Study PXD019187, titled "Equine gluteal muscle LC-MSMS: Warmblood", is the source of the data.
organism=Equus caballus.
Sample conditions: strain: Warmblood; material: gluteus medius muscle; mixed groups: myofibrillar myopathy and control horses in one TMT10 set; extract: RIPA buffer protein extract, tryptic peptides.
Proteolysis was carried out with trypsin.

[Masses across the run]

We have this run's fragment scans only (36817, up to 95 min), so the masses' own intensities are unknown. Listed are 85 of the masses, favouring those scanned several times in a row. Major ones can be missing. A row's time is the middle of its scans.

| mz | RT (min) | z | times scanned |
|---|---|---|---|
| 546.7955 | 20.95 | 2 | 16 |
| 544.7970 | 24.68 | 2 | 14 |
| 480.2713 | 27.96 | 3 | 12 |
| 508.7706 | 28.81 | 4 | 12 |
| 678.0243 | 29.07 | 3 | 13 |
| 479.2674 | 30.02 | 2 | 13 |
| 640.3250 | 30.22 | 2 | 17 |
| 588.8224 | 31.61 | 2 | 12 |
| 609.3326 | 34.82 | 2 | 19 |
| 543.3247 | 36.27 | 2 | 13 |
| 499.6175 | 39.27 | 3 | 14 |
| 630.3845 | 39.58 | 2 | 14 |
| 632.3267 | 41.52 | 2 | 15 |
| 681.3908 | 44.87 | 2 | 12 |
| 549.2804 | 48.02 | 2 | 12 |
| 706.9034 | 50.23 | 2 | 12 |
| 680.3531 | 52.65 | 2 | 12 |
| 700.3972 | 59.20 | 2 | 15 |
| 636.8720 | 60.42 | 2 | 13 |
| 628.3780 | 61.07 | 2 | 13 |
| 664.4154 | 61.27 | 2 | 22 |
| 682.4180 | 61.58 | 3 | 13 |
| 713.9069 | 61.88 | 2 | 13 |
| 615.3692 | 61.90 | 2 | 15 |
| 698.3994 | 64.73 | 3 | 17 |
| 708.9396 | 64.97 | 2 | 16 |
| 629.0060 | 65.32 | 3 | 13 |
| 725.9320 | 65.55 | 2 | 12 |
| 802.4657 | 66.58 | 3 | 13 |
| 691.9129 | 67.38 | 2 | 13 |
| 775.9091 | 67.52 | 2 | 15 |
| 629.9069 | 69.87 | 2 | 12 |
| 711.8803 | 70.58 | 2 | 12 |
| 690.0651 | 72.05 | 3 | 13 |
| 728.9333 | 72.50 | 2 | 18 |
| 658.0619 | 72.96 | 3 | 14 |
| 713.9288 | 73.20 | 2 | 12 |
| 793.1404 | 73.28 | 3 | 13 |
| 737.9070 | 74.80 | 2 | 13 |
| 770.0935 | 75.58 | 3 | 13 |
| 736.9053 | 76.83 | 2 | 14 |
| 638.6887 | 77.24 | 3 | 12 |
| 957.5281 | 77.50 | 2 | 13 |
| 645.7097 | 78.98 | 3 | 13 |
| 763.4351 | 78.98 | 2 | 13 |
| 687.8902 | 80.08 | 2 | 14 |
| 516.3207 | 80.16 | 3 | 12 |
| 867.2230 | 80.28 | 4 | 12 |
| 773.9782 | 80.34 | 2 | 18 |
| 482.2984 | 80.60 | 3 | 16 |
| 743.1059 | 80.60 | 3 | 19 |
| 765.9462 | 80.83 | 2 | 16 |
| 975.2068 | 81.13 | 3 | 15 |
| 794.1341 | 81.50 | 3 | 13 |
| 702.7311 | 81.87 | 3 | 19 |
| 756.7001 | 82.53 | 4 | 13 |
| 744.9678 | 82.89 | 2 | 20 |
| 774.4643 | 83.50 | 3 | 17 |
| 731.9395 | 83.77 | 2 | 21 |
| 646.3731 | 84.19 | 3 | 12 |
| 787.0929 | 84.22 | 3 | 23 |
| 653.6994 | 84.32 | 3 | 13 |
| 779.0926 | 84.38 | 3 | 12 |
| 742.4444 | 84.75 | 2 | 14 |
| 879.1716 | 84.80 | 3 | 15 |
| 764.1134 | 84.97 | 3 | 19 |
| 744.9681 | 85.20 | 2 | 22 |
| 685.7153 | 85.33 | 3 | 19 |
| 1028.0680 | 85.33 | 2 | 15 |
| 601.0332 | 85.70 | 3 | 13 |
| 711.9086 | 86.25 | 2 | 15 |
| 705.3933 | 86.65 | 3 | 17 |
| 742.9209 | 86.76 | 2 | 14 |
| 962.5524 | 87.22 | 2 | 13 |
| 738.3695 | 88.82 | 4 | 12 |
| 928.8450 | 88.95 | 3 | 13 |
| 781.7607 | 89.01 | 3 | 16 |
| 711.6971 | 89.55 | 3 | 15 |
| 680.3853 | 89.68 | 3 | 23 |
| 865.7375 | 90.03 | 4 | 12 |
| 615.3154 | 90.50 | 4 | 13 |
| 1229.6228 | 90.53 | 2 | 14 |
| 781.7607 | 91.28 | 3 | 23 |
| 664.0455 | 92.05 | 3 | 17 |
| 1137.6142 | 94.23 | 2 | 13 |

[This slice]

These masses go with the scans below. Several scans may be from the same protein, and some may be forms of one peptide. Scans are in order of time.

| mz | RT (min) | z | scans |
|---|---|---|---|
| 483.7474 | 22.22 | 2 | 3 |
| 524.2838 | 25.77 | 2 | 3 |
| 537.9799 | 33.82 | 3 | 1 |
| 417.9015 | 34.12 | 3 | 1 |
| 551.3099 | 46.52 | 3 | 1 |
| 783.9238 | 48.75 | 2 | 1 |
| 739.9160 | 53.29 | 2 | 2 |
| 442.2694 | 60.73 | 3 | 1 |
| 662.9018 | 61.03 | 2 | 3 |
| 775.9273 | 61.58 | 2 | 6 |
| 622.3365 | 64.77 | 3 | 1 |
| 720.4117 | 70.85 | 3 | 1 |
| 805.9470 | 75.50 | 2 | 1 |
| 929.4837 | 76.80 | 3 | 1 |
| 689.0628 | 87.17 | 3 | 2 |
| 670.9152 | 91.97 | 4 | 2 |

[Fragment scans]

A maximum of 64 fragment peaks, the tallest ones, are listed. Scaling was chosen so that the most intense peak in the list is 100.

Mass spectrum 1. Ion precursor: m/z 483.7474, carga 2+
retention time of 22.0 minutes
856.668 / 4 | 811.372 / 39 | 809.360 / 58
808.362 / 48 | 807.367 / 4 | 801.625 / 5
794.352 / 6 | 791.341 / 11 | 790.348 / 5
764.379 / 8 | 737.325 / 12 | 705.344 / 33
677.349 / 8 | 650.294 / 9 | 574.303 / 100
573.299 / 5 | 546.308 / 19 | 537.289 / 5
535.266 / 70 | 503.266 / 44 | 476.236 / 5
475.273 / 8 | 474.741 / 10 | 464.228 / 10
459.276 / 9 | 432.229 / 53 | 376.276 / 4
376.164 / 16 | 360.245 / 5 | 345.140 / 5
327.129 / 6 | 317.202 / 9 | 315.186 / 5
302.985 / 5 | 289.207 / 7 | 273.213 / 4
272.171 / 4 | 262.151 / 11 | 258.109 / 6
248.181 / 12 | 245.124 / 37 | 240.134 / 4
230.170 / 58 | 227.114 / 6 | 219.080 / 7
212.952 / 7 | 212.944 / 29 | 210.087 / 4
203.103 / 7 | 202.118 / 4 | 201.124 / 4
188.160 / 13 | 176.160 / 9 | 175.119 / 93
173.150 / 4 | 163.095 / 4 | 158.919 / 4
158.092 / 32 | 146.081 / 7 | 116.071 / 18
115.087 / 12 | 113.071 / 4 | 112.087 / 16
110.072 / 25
Assignment: [+229.1629]-SDAAMSR (confident)
Annotated peaks:
112.09 R-NH3 immonium
158.09 y1-NH3+
175.12 y1+
219.08 int MS
230.17 tag ion
245.12 y2-NH3+
258.11 int DAA
262.15 y2+
289.21 a1+
317.20 b1+
376.16 y3-NH3+
432.23 b2+
464.23 y4+
474.74 p-H2O++
475.27 a3+
503.27 b3+
535.27 y5+
546.31 a4+
574.30 b4+
650.29 y6+
677.35 a5+
705.34 b5+

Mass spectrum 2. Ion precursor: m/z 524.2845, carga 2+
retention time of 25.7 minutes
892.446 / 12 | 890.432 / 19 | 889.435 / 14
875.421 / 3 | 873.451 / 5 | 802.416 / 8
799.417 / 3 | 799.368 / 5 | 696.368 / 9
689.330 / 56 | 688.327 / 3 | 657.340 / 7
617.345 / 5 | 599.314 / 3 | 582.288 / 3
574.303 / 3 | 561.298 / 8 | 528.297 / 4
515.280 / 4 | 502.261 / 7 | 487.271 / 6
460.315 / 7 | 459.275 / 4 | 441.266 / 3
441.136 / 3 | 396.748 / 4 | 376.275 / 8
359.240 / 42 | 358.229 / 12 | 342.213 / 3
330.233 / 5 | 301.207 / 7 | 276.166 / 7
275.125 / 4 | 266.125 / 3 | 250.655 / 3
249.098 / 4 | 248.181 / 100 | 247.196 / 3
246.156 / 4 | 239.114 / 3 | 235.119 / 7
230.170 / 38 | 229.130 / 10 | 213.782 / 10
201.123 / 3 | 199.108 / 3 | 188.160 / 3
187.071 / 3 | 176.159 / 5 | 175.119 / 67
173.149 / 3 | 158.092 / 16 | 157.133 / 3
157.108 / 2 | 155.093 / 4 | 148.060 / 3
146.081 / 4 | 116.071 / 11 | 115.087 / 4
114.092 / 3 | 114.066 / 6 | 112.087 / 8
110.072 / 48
Assignment: [+229.1629]-QESDIAR (confident)
Annotated peaks:
112.09 R-NH3 immonium
157.11 y1-H2O+
158.09 y1-NH3+
175.12 y1+
229.13 y2-NH3+
230.17 tag ion
246.16 y2+
330.23 a1+
342.21 y3-NH3+
358.23 b1+
359.24 y3+
459.28 a2+
487.27 b2+
515.28 p-H2O++
561.30 y5+
574.30 b3+
689.33 b4+
802.42 b5+
873.45 b6+

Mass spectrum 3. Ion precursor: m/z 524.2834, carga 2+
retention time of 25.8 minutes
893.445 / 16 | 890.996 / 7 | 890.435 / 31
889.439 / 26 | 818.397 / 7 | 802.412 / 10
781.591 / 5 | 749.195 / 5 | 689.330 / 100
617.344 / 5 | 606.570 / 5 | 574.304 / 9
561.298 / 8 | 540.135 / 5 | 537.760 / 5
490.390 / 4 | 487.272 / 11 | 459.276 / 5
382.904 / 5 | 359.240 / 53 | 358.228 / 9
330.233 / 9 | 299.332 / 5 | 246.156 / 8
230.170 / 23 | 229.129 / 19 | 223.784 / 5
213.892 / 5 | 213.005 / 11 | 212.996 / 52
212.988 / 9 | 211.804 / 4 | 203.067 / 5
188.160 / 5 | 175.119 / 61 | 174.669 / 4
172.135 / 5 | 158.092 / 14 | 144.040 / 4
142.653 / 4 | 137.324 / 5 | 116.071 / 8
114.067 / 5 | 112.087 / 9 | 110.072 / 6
The same precursor as scan 2 and at about the same time. The peaks in common include that scan's b2+, b3+, b4+, b5+, y1+, y2+, y3+ and y5+.
Assignment: [+229.1629]-QESDIAR (confident)
Annotated peaks:
112.09 R-NH3 immonium
158.09 y1-NH3+
175.12 y1+
203.07 int SD
229.13 y2-NH3+
230.17 tag ion
246.16 y2+
330.23 a1+
358.23 b1+
359.24 y3+
459.28 a2+
487.27 b2+
561.30 y5+
574.30 b3+
689.33 b4+
802.41 b5+

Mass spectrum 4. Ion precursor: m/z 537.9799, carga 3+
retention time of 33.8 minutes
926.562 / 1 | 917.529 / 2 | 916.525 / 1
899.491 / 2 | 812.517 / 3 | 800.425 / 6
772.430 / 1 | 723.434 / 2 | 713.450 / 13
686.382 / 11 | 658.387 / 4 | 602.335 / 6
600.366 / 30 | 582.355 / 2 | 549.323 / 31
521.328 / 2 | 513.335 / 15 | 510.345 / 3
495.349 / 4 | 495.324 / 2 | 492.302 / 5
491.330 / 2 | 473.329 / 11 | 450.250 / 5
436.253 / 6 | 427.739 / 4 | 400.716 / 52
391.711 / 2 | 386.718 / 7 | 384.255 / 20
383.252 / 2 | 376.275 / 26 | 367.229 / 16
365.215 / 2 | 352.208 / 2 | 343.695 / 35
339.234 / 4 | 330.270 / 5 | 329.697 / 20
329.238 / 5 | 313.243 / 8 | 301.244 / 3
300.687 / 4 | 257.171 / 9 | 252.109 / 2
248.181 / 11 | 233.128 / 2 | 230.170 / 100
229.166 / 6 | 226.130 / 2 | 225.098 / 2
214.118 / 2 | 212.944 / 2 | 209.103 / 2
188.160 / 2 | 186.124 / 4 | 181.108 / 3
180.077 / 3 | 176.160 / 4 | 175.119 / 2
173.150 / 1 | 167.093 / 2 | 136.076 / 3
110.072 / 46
Assignment: [+229.1629]-VYGHNVISHK[+229.1629] (confident)
Annotated peaks:
110.07 H immonium
136.08 Y immonium
186.12 int NV-CO
214.12 int NV
225.10 int SH
230.17 tag ion
252.11 int HN
257.17 y2++
300.69 y3++
301.24 a1+
329.24 b1+
343.70 b4++
376.28 y1+
391.71 b5-H2O++
400.72 b5++
450.25 b6++
492.30 b2+
495.32 y2-H2O+
513.34 y2+
521.33 a3+
549.32 b3+
582.36 y3-H2O+
600.37 y3+
658.39 a4+
686.38 b4+
713.45 y4+
772.43 a5+
800.43 b5+
812.52 y5+
899.49 b6+
926.56 y6+

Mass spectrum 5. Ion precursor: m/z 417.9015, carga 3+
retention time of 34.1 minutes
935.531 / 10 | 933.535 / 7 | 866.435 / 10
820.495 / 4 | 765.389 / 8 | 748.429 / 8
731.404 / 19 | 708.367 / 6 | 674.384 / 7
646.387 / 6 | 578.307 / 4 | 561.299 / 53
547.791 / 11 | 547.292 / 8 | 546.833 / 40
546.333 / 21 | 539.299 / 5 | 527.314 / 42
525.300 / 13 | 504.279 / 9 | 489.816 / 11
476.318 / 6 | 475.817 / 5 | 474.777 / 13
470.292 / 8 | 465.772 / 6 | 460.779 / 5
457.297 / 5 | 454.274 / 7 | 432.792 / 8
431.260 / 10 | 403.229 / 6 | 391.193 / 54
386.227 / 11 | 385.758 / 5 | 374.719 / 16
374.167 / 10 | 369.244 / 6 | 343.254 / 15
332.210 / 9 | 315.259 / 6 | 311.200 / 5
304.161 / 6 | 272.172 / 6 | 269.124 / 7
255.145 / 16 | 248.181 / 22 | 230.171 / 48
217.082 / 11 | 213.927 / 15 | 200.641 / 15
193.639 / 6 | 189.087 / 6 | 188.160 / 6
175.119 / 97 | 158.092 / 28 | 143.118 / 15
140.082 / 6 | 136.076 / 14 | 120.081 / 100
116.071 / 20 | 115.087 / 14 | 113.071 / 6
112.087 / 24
Assignment: [+229.1629]-RTGFGISER (confident)
Annotated peaks:
112.09 R-NH3 immonium
120.08 F immonium
158.09 y1-NH3+
175.12 y1+
189.09 int SE-CO
193.64 b1++
217.08 int SE
230.17 tag ion
304.16 y2+
374.17 y3-NH3+
374.72 b5++
391.19 y3+
431.26 b6++
465.77 b7-H2O++
470.29 b2-NH3+
474.78 b7++
504.28 y4+
527.31 b3-NH3+
539.30 b8++
561.30 y5+
674.38 b4-NH3+
708.37 y6+
731.40 b5-NH3+
748.43 b5+
765.39 y7+
866.44 y8+

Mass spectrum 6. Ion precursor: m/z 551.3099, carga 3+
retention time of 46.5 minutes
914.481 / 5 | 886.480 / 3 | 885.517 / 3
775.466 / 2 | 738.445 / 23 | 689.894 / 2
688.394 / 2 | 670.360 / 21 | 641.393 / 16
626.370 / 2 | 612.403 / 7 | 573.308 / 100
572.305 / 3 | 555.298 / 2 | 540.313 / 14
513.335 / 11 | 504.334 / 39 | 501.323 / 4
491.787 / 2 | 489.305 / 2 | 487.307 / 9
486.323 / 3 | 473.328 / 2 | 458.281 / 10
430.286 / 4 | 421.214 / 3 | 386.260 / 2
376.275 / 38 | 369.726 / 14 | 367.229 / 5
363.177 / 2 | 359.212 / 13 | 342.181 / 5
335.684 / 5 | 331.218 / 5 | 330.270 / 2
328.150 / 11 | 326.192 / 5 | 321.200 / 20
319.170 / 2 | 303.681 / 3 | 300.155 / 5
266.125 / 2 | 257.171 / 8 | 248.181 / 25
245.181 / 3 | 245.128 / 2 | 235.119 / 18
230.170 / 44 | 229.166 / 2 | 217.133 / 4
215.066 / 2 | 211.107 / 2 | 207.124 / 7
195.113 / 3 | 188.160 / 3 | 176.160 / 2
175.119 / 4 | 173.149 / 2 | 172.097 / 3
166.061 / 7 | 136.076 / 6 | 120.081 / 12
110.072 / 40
Assignment: [+229.1629]-EVDPPFPHQK[+229.1629] (confident)
Annotated peaks:
110.07 H immonium
120.08 F immonium
195.11 int PP
207.12 int PH-CO
217.13 int PF-CO
230.17 tag ion
235.12 int PH
245.13 int PF
266.13 int HQ
321.20 y3++
331.22 a1+
342.18 int PPF
359.21 b1+
363.18 int PHQ
369.73 y4++
376.28 y1+
430.29 a2+
458.28 b2+
486.32 y2-H2O+
487.31 y2-NH3+
491.79 y6++
504.33 y2+
540.31 y7++
555.30 b3-H2O+
573.31 b3+
641.39 y3+
670.36 b4+
738.45 y4+
885.52 y5+
886.48 a6+
914.48 b6+

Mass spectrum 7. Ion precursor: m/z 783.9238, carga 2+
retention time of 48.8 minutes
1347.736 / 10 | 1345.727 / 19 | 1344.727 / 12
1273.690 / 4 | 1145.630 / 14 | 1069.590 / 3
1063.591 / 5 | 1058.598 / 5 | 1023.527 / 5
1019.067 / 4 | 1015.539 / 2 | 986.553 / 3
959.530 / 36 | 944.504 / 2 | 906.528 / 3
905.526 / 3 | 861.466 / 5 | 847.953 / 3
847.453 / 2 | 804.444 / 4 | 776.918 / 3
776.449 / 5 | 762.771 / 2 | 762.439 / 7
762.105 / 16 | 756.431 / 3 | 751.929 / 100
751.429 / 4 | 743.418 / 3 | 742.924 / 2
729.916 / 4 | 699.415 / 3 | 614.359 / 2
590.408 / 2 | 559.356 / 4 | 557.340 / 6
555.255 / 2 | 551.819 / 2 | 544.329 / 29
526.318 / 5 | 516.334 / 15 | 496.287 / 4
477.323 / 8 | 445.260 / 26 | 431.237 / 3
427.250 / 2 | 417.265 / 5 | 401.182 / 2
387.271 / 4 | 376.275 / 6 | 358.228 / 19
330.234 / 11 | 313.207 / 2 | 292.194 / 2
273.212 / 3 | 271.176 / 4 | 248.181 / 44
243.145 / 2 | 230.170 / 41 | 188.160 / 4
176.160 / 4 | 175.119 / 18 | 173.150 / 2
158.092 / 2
Assignment: [+229.1629]-QSVPYGM[+15.9949]ATVIR (confident)
Annotated peaks:
158.09 y1-NH3+
175.12 y1+
230.17 tag ion
271.18 y2-NH3+
330.23 a1+
358.23 b1+
387.27 y3+
417.27 a2+
427.25 b2-H2O+
445.26 b2+
516.33 a3+
526.32 b3-H2O+
544.33 b3+
559.36 y5+
699.42 y7-CH4SO+
751.93 p-CH4SO++
776.45 a5+
804.44 b5+
861.47 b6+
944.50 b7-CH4SO+
959.53 y9-CH4SO+
1015.54 b8-CH4SO+
1023.53 y9+
1058.60 y10-CH4SO+
1145.63 y11-CH4SO+

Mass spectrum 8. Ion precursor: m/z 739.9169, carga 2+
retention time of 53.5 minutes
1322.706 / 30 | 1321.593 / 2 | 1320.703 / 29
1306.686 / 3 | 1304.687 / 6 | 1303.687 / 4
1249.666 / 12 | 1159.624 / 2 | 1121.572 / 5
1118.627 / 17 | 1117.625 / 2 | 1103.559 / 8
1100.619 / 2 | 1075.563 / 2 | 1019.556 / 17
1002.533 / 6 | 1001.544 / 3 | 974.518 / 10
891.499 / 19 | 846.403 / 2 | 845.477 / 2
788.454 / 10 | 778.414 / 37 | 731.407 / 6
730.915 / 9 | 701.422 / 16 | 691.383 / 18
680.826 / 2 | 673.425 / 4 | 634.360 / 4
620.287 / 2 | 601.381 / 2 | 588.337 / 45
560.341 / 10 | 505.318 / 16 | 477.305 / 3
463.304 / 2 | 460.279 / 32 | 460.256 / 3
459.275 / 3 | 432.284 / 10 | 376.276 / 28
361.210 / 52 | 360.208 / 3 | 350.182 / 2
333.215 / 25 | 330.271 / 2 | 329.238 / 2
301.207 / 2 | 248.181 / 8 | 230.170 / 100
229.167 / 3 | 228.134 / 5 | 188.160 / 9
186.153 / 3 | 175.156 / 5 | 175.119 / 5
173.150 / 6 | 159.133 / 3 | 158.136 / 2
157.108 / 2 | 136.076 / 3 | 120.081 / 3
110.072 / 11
Assignment: [+229.1629]-MVQLSGEEK[+229.1629] (confident)
Annotated peaks:
228.13 int VQ
230.17 tag ion
333.22 a1+
361.21 b1+
376.28 y1+
432.28 a2+
460.28 b2+
505.32 y2+
560.34 a3+
588.34 b3+
634.36 y3+
673.43 a4+
691.38 y4+
701.42 b4+
730.92 p-H2O++
731.41 p-NH3++
778.41 y5+
788.45 b5+
845.48 b6+
891.50 y6+
974.52 b7+
1001.54 y7-H2O+
1002.53 y7-NH3+
1019.56 y7+
1075.56 a8+
1100.62 y8-H2O+
1103.56 b8+
1118.63 y8+

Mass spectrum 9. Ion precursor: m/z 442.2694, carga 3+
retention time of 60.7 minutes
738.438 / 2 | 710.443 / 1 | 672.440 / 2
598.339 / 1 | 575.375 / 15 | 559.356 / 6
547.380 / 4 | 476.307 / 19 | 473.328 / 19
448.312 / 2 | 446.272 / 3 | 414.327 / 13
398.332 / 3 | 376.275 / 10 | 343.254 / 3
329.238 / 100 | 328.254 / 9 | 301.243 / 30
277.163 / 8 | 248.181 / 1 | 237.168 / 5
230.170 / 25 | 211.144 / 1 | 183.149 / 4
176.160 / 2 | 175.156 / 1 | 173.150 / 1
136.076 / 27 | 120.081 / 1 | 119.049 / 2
Assignment: [+229.1629]-VFVYNPK[+229.1629] (confident)
Annotated peaks:
120.08 F immonium
136.08 Y immonium
230.17 tag ion
237.17 y2++
301.24 a1+
329.24 b1+
376.28 y1+
448.31 a2+
473.33 y2+
476.31 b2+
547.38 a3+
575.38 b3+
710.44 a4+
738.44 b4+

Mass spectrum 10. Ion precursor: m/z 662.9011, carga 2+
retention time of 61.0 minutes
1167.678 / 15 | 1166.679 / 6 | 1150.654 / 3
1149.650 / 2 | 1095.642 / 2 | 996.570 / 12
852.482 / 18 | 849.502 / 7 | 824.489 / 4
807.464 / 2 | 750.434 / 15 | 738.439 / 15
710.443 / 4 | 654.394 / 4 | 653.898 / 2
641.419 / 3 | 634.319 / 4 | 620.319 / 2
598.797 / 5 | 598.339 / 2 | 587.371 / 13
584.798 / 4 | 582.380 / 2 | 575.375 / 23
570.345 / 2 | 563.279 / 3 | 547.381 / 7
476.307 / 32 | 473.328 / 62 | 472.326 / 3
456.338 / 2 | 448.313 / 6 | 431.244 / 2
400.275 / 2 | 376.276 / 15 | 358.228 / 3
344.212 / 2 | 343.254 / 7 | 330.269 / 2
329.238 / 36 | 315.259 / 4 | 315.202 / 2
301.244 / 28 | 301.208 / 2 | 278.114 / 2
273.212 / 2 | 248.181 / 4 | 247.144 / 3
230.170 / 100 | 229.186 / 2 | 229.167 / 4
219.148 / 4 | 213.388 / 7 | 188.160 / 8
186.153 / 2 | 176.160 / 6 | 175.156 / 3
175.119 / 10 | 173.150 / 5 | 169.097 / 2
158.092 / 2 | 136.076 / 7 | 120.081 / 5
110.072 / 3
Same neutral mass as scan 9, in a different charge state and at about the same time. Shared peaks include that scan's b1+, b2+, b3+, b4+, y1+ and y2+.
Assignment: [+229.1629]-VFVYNPK[+229.1629] (confident)
Annotated peaks:
120.08 F immonium
136.08 Y immonium
219.15 int FV-CO
230.17 tag ion
247.14 int FV
278.11 int YN
301.24 a1+
329.24 b1+
376.28 y1+
448.31 a2+
473.33 y2+
476.31 b2+
547.38 a3+
570.35 y3-NH3+
575.38 b3+
587.37 y3+
653.90 p-H2O++
654.39 p-NH3++
710.44 a4+
738.44 b4+
750.43 y4+
824.49 a5+
849.50 y5+
852.48 b5+
996.57 y6+

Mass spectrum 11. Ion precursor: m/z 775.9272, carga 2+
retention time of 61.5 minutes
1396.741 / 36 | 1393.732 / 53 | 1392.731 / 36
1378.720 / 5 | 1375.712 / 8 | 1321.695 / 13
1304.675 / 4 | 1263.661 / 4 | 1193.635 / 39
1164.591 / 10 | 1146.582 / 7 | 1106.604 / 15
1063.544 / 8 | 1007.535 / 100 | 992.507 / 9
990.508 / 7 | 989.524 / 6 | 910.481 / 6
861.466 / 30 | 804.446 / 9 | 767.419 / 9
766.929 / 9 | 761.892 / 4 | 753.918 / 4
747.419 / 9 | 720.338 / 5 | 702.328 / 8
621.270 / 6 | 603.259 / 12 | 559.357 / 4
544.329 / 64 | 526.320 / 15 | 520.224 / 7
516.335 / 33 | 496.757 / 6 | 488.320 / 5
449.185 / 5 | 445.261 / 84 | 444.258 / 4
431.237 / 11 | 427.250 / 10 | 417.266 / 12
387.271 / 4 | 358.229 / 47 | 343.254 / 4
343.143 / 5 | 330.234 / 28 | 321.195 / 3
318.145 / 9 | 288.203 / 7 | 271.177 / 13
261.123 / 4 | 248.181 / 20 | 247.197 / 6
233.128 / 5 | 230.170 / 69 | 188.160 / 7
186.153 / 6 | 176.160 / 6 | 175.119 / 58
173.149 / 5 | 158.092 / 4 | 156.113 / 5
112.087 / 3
Relative to scan 7, the neutral mass is about 15.99 Da lighter. The peaks in common include that scan's b1+, b2+, b3+, b5+, b6+, y1+, y3+ and y5+. Shifted by that mass: that scan's y9+ to 1007.54.
Assignment: [+229.1629]-QSVPYGMATVIR (confident)
Annotated peaks:
112.09 R-NH3 immonium
158.09 y1-NH3+
175.12 y1+
230.17 tag ion
233.13 int PY-CO
261.12 int PY
271.18 y2-NH3+
288.20 y2+
318.15 int PYG
330.23 a1+
358.23 b1+
387.27 y3+
417.27 a2+
427.25 b2-H2O+
445.26 b2+
449.19 int PYGM
488.32 y4+
516.34 a3+
520.22 int PYGMA
526.32 b3-H2O+
544.33 b3+
559.36 y5+
621.27 int PYGMAT
747.42 y7+
766.93 p-H2O++
767.42 p-NH3++
804.45 b5+
861.47 b6+
910.48 y8+
989.52 y9-H2O+
990.51 y9-NH3+
992.51 b7+
1007.54 y9+
1063.54 b8+
1106.60 y10+
1146.58 b9-H2O+
1164.59 b9+
1193.64 y11+
1263.66 b10+

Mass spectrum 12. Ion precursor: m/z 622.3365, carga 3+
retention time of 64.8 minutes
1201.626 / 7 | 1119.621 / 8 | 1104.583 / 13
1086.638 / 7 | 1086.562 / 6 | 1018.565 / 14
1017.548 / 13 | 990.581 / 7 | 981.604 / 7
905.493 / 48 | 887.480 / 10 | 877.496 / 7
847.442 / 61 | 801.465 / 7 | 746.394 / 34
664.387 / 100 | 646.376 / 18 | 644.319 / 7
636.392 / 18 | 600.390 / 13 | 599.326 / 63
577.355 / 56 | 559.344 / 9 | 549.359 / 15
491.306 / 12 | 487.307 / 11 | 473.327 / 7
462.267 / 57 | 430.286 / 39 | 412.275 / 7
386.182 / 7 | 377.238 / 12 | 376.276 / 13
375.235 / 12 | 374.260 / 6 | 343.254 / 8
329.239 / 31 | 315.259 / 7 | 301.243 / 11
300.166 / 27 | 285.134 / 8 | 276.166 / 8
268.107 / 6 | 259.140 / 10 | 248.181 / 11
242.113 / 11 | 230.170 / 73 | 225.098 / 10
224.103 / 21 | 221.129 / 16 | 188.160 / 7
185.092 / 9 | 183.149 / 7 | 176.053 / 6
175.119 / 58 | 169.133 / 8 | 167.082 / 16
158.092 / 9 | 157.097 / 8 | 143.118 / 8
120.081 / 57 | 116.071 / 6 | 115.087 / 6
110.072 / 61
Assignment: [+229.1629]-VTFSPSGITFHSVTR (confident)
Annotated peaks:
110.07 H immonium
120.08 F immonium
157.10 int SP-CO
158.09 y1-NH3+
167.08 int SP-H2O
175.12 y1+
185.09 int SP
224.10 int PSG-H2O
225.10 int HS
230.17 tag ion
242.11 int PSG
259.14 y2-NH3+
276.17 y2+
285.13 int FH
300.17 y5++
301.24 a1+
329.24 b1+
375.24 y3+
386.18 int TFH
412.28 b2-H2O+
430.29 b2+
462.27 y4+
549.36 a3+
559.34 b3-H2O+
577.36 b3+
599.33 y5+
636.39 a4+
646.38 b4-H2O+
664.39 b4+
746.39 y6+
847.44 y7+
877.50 a7+
887.48 b7-H2O+
905.49 b7+
1017.55 y9+
1018.57 y9+ iso1
1086.56 y10-H2O+
1104.58 y10+
1119.62 b9+
1201.63 y11+

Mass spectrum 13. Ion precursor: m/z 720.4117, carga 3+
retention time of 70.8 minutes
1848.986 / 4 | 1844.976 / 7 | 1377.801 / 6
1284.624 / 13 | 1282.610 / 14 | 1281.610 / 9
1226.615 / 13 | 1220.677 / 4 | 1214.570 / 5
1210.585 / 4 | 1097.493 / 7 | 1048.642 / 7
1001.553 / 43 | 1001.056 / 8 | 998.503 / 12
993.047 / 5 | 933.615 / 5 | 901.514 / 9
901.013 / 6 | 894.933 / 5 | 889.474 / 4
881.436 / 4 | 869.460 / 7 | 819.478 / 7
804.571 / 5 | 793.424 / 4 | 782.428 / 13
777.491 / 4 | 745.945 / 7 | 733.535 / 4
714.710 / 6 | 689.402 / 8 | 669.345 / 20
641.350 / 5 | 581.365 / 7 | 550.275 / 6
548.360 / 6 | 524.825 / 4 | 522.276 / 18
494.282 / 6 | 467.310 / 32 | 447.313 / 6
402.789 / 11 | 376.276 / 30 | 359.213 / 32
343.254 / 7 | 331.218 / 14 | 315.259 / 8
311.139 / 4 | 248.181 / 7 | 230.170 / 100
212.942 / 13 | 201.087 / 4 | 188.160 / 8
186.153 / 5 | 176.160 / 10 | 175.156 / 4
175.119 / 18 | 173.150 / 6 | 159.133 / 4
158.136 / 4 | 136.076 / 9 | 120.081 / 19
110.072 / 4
Assignment: [+229.1629]-EYFLSEIDEAK[+229.1629]K[+229.1629] (confident)
Annotated peaks:
120.08 F immonium
136.08 Y immonium
201.09 int EA
230.17 tag ion
311.14 int YF
331.22 a1+
359.21 b1+
376.28 y1+
402.79 y3++
467.31 y4++
494.28 a2+
522.28 b2+
524.83 y5++
581.37 y6++
641.35 a3+
669.35 b3+
689.40 y8++
733.54 y2+
745.95 y9++
782.43 b4+
804.57 y3+
819.48 y10++
869.46 b5+
901.01 y11++
901.51 y11++ iso1
933.62 y4+
998.50 b6+
1048.64 y5+
1226.62 b8+
1377.80 y8+

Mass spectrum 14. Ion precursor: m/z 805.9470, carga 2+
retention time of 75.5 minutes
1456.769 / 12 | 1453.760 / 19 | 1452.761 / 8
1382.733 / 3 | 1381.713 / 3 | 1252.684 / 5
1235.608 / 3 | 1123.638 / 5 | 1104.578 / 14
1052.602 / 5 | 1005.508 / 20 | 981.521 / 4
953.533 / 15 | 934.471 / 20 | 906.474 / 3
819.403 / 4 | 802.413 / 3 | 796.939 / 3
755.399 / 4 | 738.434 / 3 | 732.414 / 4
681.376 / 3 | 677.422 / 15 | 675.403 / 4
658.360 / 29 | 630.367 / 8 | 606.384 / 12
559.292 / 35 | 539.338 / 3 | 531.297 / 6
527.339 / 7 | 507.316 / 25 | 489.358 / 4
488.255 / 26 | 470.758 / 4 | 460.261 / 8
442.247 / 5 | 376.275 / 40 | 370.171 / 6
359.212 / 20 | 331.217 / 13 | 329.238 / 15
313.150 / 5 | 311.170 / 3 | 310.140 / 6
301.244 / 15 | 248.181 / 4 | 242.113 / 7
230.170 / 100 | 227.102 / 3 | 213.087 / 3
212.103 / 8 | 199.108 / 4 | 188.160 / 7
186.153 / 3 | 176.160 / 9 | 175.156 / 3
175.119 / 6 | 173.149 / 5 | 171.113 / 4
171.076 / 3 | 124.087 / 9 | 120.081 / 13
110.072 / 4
Assignment: [+229.1629]-EEAVFEAVMK[+229.1629] (confident)
Annotated peaks:
120.08 F immonium
171.11 int AV
230.17 tag ion
331.22 a1+
359.21 b1+
376.28 y1+
460.26 a2+
488.26 b2+
507.32 y2+
531.30 a3+
559.29 b3+
606.38 y3+
630.37 a4+
658.36 b4+
677.42 y4+
796.94 p-H2O++
906.47 a6+
934.47 b6+
953.53 y6+
1005.51 b7+
1052.60 y7+
1104.58 b8+
1123.64 y8+
1235.61 b9+
1252.68 y9+

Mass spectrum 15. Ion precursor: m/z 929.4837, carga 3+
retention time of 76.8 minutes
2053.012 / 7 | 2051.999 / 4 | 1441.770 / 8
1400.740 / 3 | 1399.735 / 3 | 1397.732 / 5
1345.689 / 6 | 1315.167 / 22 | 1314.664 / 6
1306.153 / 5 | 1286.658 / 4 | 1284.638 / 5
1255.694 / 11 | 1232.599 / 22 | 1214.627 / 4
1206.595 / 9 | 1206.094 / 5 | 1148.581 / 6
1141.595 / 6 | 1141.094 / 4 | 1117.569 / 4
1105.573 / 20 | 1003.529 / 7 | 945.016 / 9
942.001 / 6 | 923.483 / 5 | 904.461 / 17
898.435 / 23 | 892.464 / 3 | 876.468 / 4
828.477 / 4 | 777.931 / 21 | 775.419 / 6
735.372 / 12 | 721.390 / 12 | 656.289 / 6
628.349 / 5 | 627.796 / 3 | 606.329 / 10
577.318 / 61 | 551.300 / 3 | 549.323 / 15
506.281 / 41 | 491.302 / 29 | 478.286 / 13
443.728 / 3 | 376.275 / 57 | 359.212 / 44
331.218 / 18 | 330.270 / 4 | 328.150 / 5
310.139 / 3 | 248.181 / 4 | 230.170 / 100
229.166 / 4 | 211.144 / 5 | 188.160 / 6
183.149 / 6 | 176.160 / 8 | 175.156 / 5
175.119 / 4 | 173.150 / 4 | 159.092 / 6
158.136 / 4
Assignment: [+229.1629]-EFAPTEVNDIWK[+229.1629]YEDDK[+229.1629] (confident)
Annotated peaks:
159.09 W immonium
230.17 tag ion
310.14 int PTE-H2O
328.15 int PTE
331.22 a1+
359.21 b1+
376.28 y1+
478.29 a2+
491.30 y2+
506.28 b2+
549.32 a3+
577.32 b3+
606.33 y3+
628.35 y6++
656.29 int PTEVND
721.39 y7++
735.37 y4+
775.42 b5+
777.93 y8++
876.47 a6+
892.46 y10++
898.44 y5+
904.46 b6+
923.48 p-H2O+++
942.00 y11++
945.02 b12++
1003.53 b7+
1105.57 y14++
1117.57 b8+
1141.09 y15++
1141.60 y15++ iso1
1148.58 b15++
1206.09 b16++
1206.60 b16++ iso1
1214.63 y16++
1232.60 b9+
1255.69 y6+
1345.69 b10+
1441.77 y7+

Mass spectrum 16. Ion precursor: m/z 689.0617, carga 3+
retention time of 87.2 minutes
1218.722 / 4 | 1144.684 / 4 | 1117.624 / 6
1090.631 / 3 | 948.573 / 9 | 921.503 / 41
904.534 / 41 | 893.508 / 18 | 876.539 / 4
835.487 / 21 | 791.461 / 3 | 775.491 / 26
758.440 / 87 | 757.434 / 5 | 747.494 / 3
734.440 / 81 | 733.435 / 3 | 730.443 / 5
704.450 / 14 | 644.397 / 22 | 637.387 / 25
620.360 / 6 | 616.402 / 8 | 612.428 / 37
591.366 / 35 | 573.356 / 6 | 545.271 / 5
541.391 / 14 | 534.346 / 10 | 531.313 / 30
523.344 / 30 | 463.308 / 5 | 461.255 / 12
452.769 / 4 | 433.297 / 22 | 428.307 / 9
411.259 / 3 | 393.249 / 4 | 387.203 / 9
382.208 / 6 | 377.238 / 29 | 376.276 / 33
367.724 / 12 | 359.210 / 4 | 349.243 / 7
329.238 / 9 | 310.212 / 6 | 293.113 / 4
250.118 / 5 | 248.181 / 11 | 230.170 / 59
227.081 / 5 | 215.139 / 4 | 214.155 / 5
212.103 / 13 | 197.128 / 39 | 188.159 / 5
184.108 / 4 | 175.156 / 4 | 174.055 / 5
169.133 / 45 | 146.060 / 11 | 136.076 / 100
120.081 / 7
Assignment: [+229.1629]-FPGINYPVLTPNFK[+229.1629] (confident)
Annotated peaks:
120.08 F immonium
136.08 Y immonium
169.13 int PV-CO
184.11 int PN-CO
197.13 int PV
212.10 int PN
215.14 int LT
230.17 tag ion
310.21 int PVL
349.24 a1+
359.21 y4-NH3++
367.72 y4++
376.28 y1+
377.24 b1+
382.21 int PGIN
411.26 int PVLT
523.34 y2+
531.31 b3+
545.27 int PGINY
616.40 a4+
620.36 y3-NH3+
637.39 y3+
644.40 b4+
730.44 a5+
734.44 y4+
758.44 b5+
835.49 y5+
893.51 a6+
921.50 b6+
948.57 y6+
1117.62 b8+
1144.68 y8+

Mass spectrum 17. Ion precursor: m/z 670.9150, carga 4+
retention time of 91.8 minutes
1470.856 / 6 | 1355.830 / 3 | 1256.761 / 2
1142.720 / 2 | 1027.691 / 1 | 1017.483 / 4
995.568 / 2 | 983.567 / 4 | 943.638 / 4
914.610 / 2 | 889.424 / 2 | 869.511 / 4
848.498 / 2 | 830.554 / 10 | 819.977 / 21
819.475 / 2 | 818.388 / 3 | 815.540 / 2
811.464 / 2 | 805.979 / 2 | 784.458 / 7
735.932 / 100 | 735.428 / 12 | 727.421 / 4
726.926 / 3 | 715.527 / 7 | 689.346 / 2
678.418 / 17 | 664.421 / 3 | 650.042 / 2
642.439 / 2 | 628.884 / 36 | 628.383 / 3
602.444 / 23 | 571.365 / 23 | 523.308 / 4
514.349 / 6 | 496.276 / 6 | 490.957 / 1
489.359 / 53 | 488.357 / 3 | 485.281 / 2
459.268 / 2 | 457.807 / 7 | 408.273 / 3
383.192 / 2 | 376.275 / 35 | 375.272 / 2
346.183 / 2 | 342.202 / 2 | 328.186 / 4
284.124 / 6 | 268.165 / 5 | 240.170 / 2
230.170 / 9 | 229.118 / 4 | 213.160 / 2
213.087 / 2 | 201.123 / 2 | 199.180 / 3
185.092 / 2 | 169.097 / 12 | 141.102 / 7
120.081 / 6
Assignment: [+229.1629]-K[+229.1629]EVVLDNVDPAVLDLIIK[+229.1629] (confident)
Annotated peaks:
141.10 int PA-CO
169.10 int PA
185.09 int DP-CO
201.12 int EV-CO
213.09 int DP
213.16 int VL
229.12 int EV
230.17 tag ion
268.17 int PAV
284.12 int DPA
328.19 int EVV
342.20 int LDL
376.28 y1+
383.19 int VDPA
408.27 b3++
457.81 b4++
489.36 y2+
496.28 int PAVLD
514.35 b5++
602.44 y3+
628.88 b7++
678.42 b8++
715.53 y4+
726.93 b9-H2O++
727.42 b9-NH3++
735.93 b9++
784.46 b10++
811.46 b11-NH3++
815.54 b3+
819.98 b11++
830.55 y5+
869.51 b12++
914.61 b4+
943.64 y6+
983.57 b14++
1027.69 b5+
1142.72 b6+
1256.76 b7+
1355.83 b8+
1470.86 b9+

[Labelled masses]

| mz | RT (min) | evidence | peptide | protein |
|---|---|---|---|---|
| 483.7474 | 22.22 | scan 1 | [+229.1629]-SDAAMSR | JPH1 |
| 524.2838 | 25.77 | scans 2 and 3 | [+229.1629]-QESDIAR | JPH1 |
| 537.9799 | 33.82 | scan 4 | [+229.1629]-VYGHNVISHK[+229.1629] | KLHL41 |
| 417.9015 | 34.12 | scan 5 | [+229.1629]-RTGFGISER | JPH1 |
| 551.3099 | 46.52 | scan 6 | [+229.1629]-EVDPPFPHQK[+229.1629] | ECM1 |
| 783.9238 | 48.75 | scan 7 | [+229.1629]-QSVPYGM[+15.9949]ATVIR | JPH1 |
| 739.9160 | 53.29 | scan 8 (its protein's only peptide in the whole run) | [+229.1629]-MVQLSGEEK[+229.1629] | HBB (or a close relative) (rests on one peptide) |
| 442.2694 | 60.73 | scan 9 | [+229.1629]-VFVYNPK[+229.1629] | KLHL41 |
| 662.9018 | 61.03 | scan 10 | [+229.1629]-VFVYNPK[+229.1629] | KLHL41 |
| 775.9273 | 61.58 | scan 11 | [+229.1629]-QSVPYGMATVIR | JPH1 |
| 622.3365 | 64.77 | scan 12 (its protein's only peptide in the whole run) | [+229.1629]-VTFSPSGITFHSVTR | F11R (rests on one peptide) |
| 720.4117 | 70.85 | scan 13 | [+229.1629]-EYFLSEIDEAK[+229.1629]K[+229.1629] | KLHL41 |
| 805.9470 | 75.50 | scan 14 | [+229.1629]-EEAVFEAVMK[+229.1629] | KLHL41 |
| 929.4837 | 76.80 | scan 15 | [+229.1629]-EFAPTEVNDIWK[+229.1629]YEDDK[+229.1629] | KLHL41 |
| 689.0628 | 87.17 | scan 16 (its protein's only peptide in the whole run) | [+229.1629]-FPGINYPVLTPNFK[+229.1629] | HMGCL (rests on one peptide) |
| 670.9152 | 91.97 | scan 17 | [+229.1629]-K[+229.1629]EVVLDNVDPAVLDLIIK[+229.1629] | KLHL41 |

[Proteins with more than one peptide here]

- Scans 1, 2, 3, 5, 7 and 11: 4 peptides of Junctophilin (JPH1, A0A9L0SD85). These scans cover residues 145-156, 241-247, 290-298 and 400-406 of its 662 residues.
- Scans 4, 9, 10, 13, 14, 15 and 17: 6 peptides of Kelch-like protein 41 (KLHL41, F6W4S0). These scans cover residues 84-113, 217-226, 461-470, 489-495 and 583-599 of its 630 residues.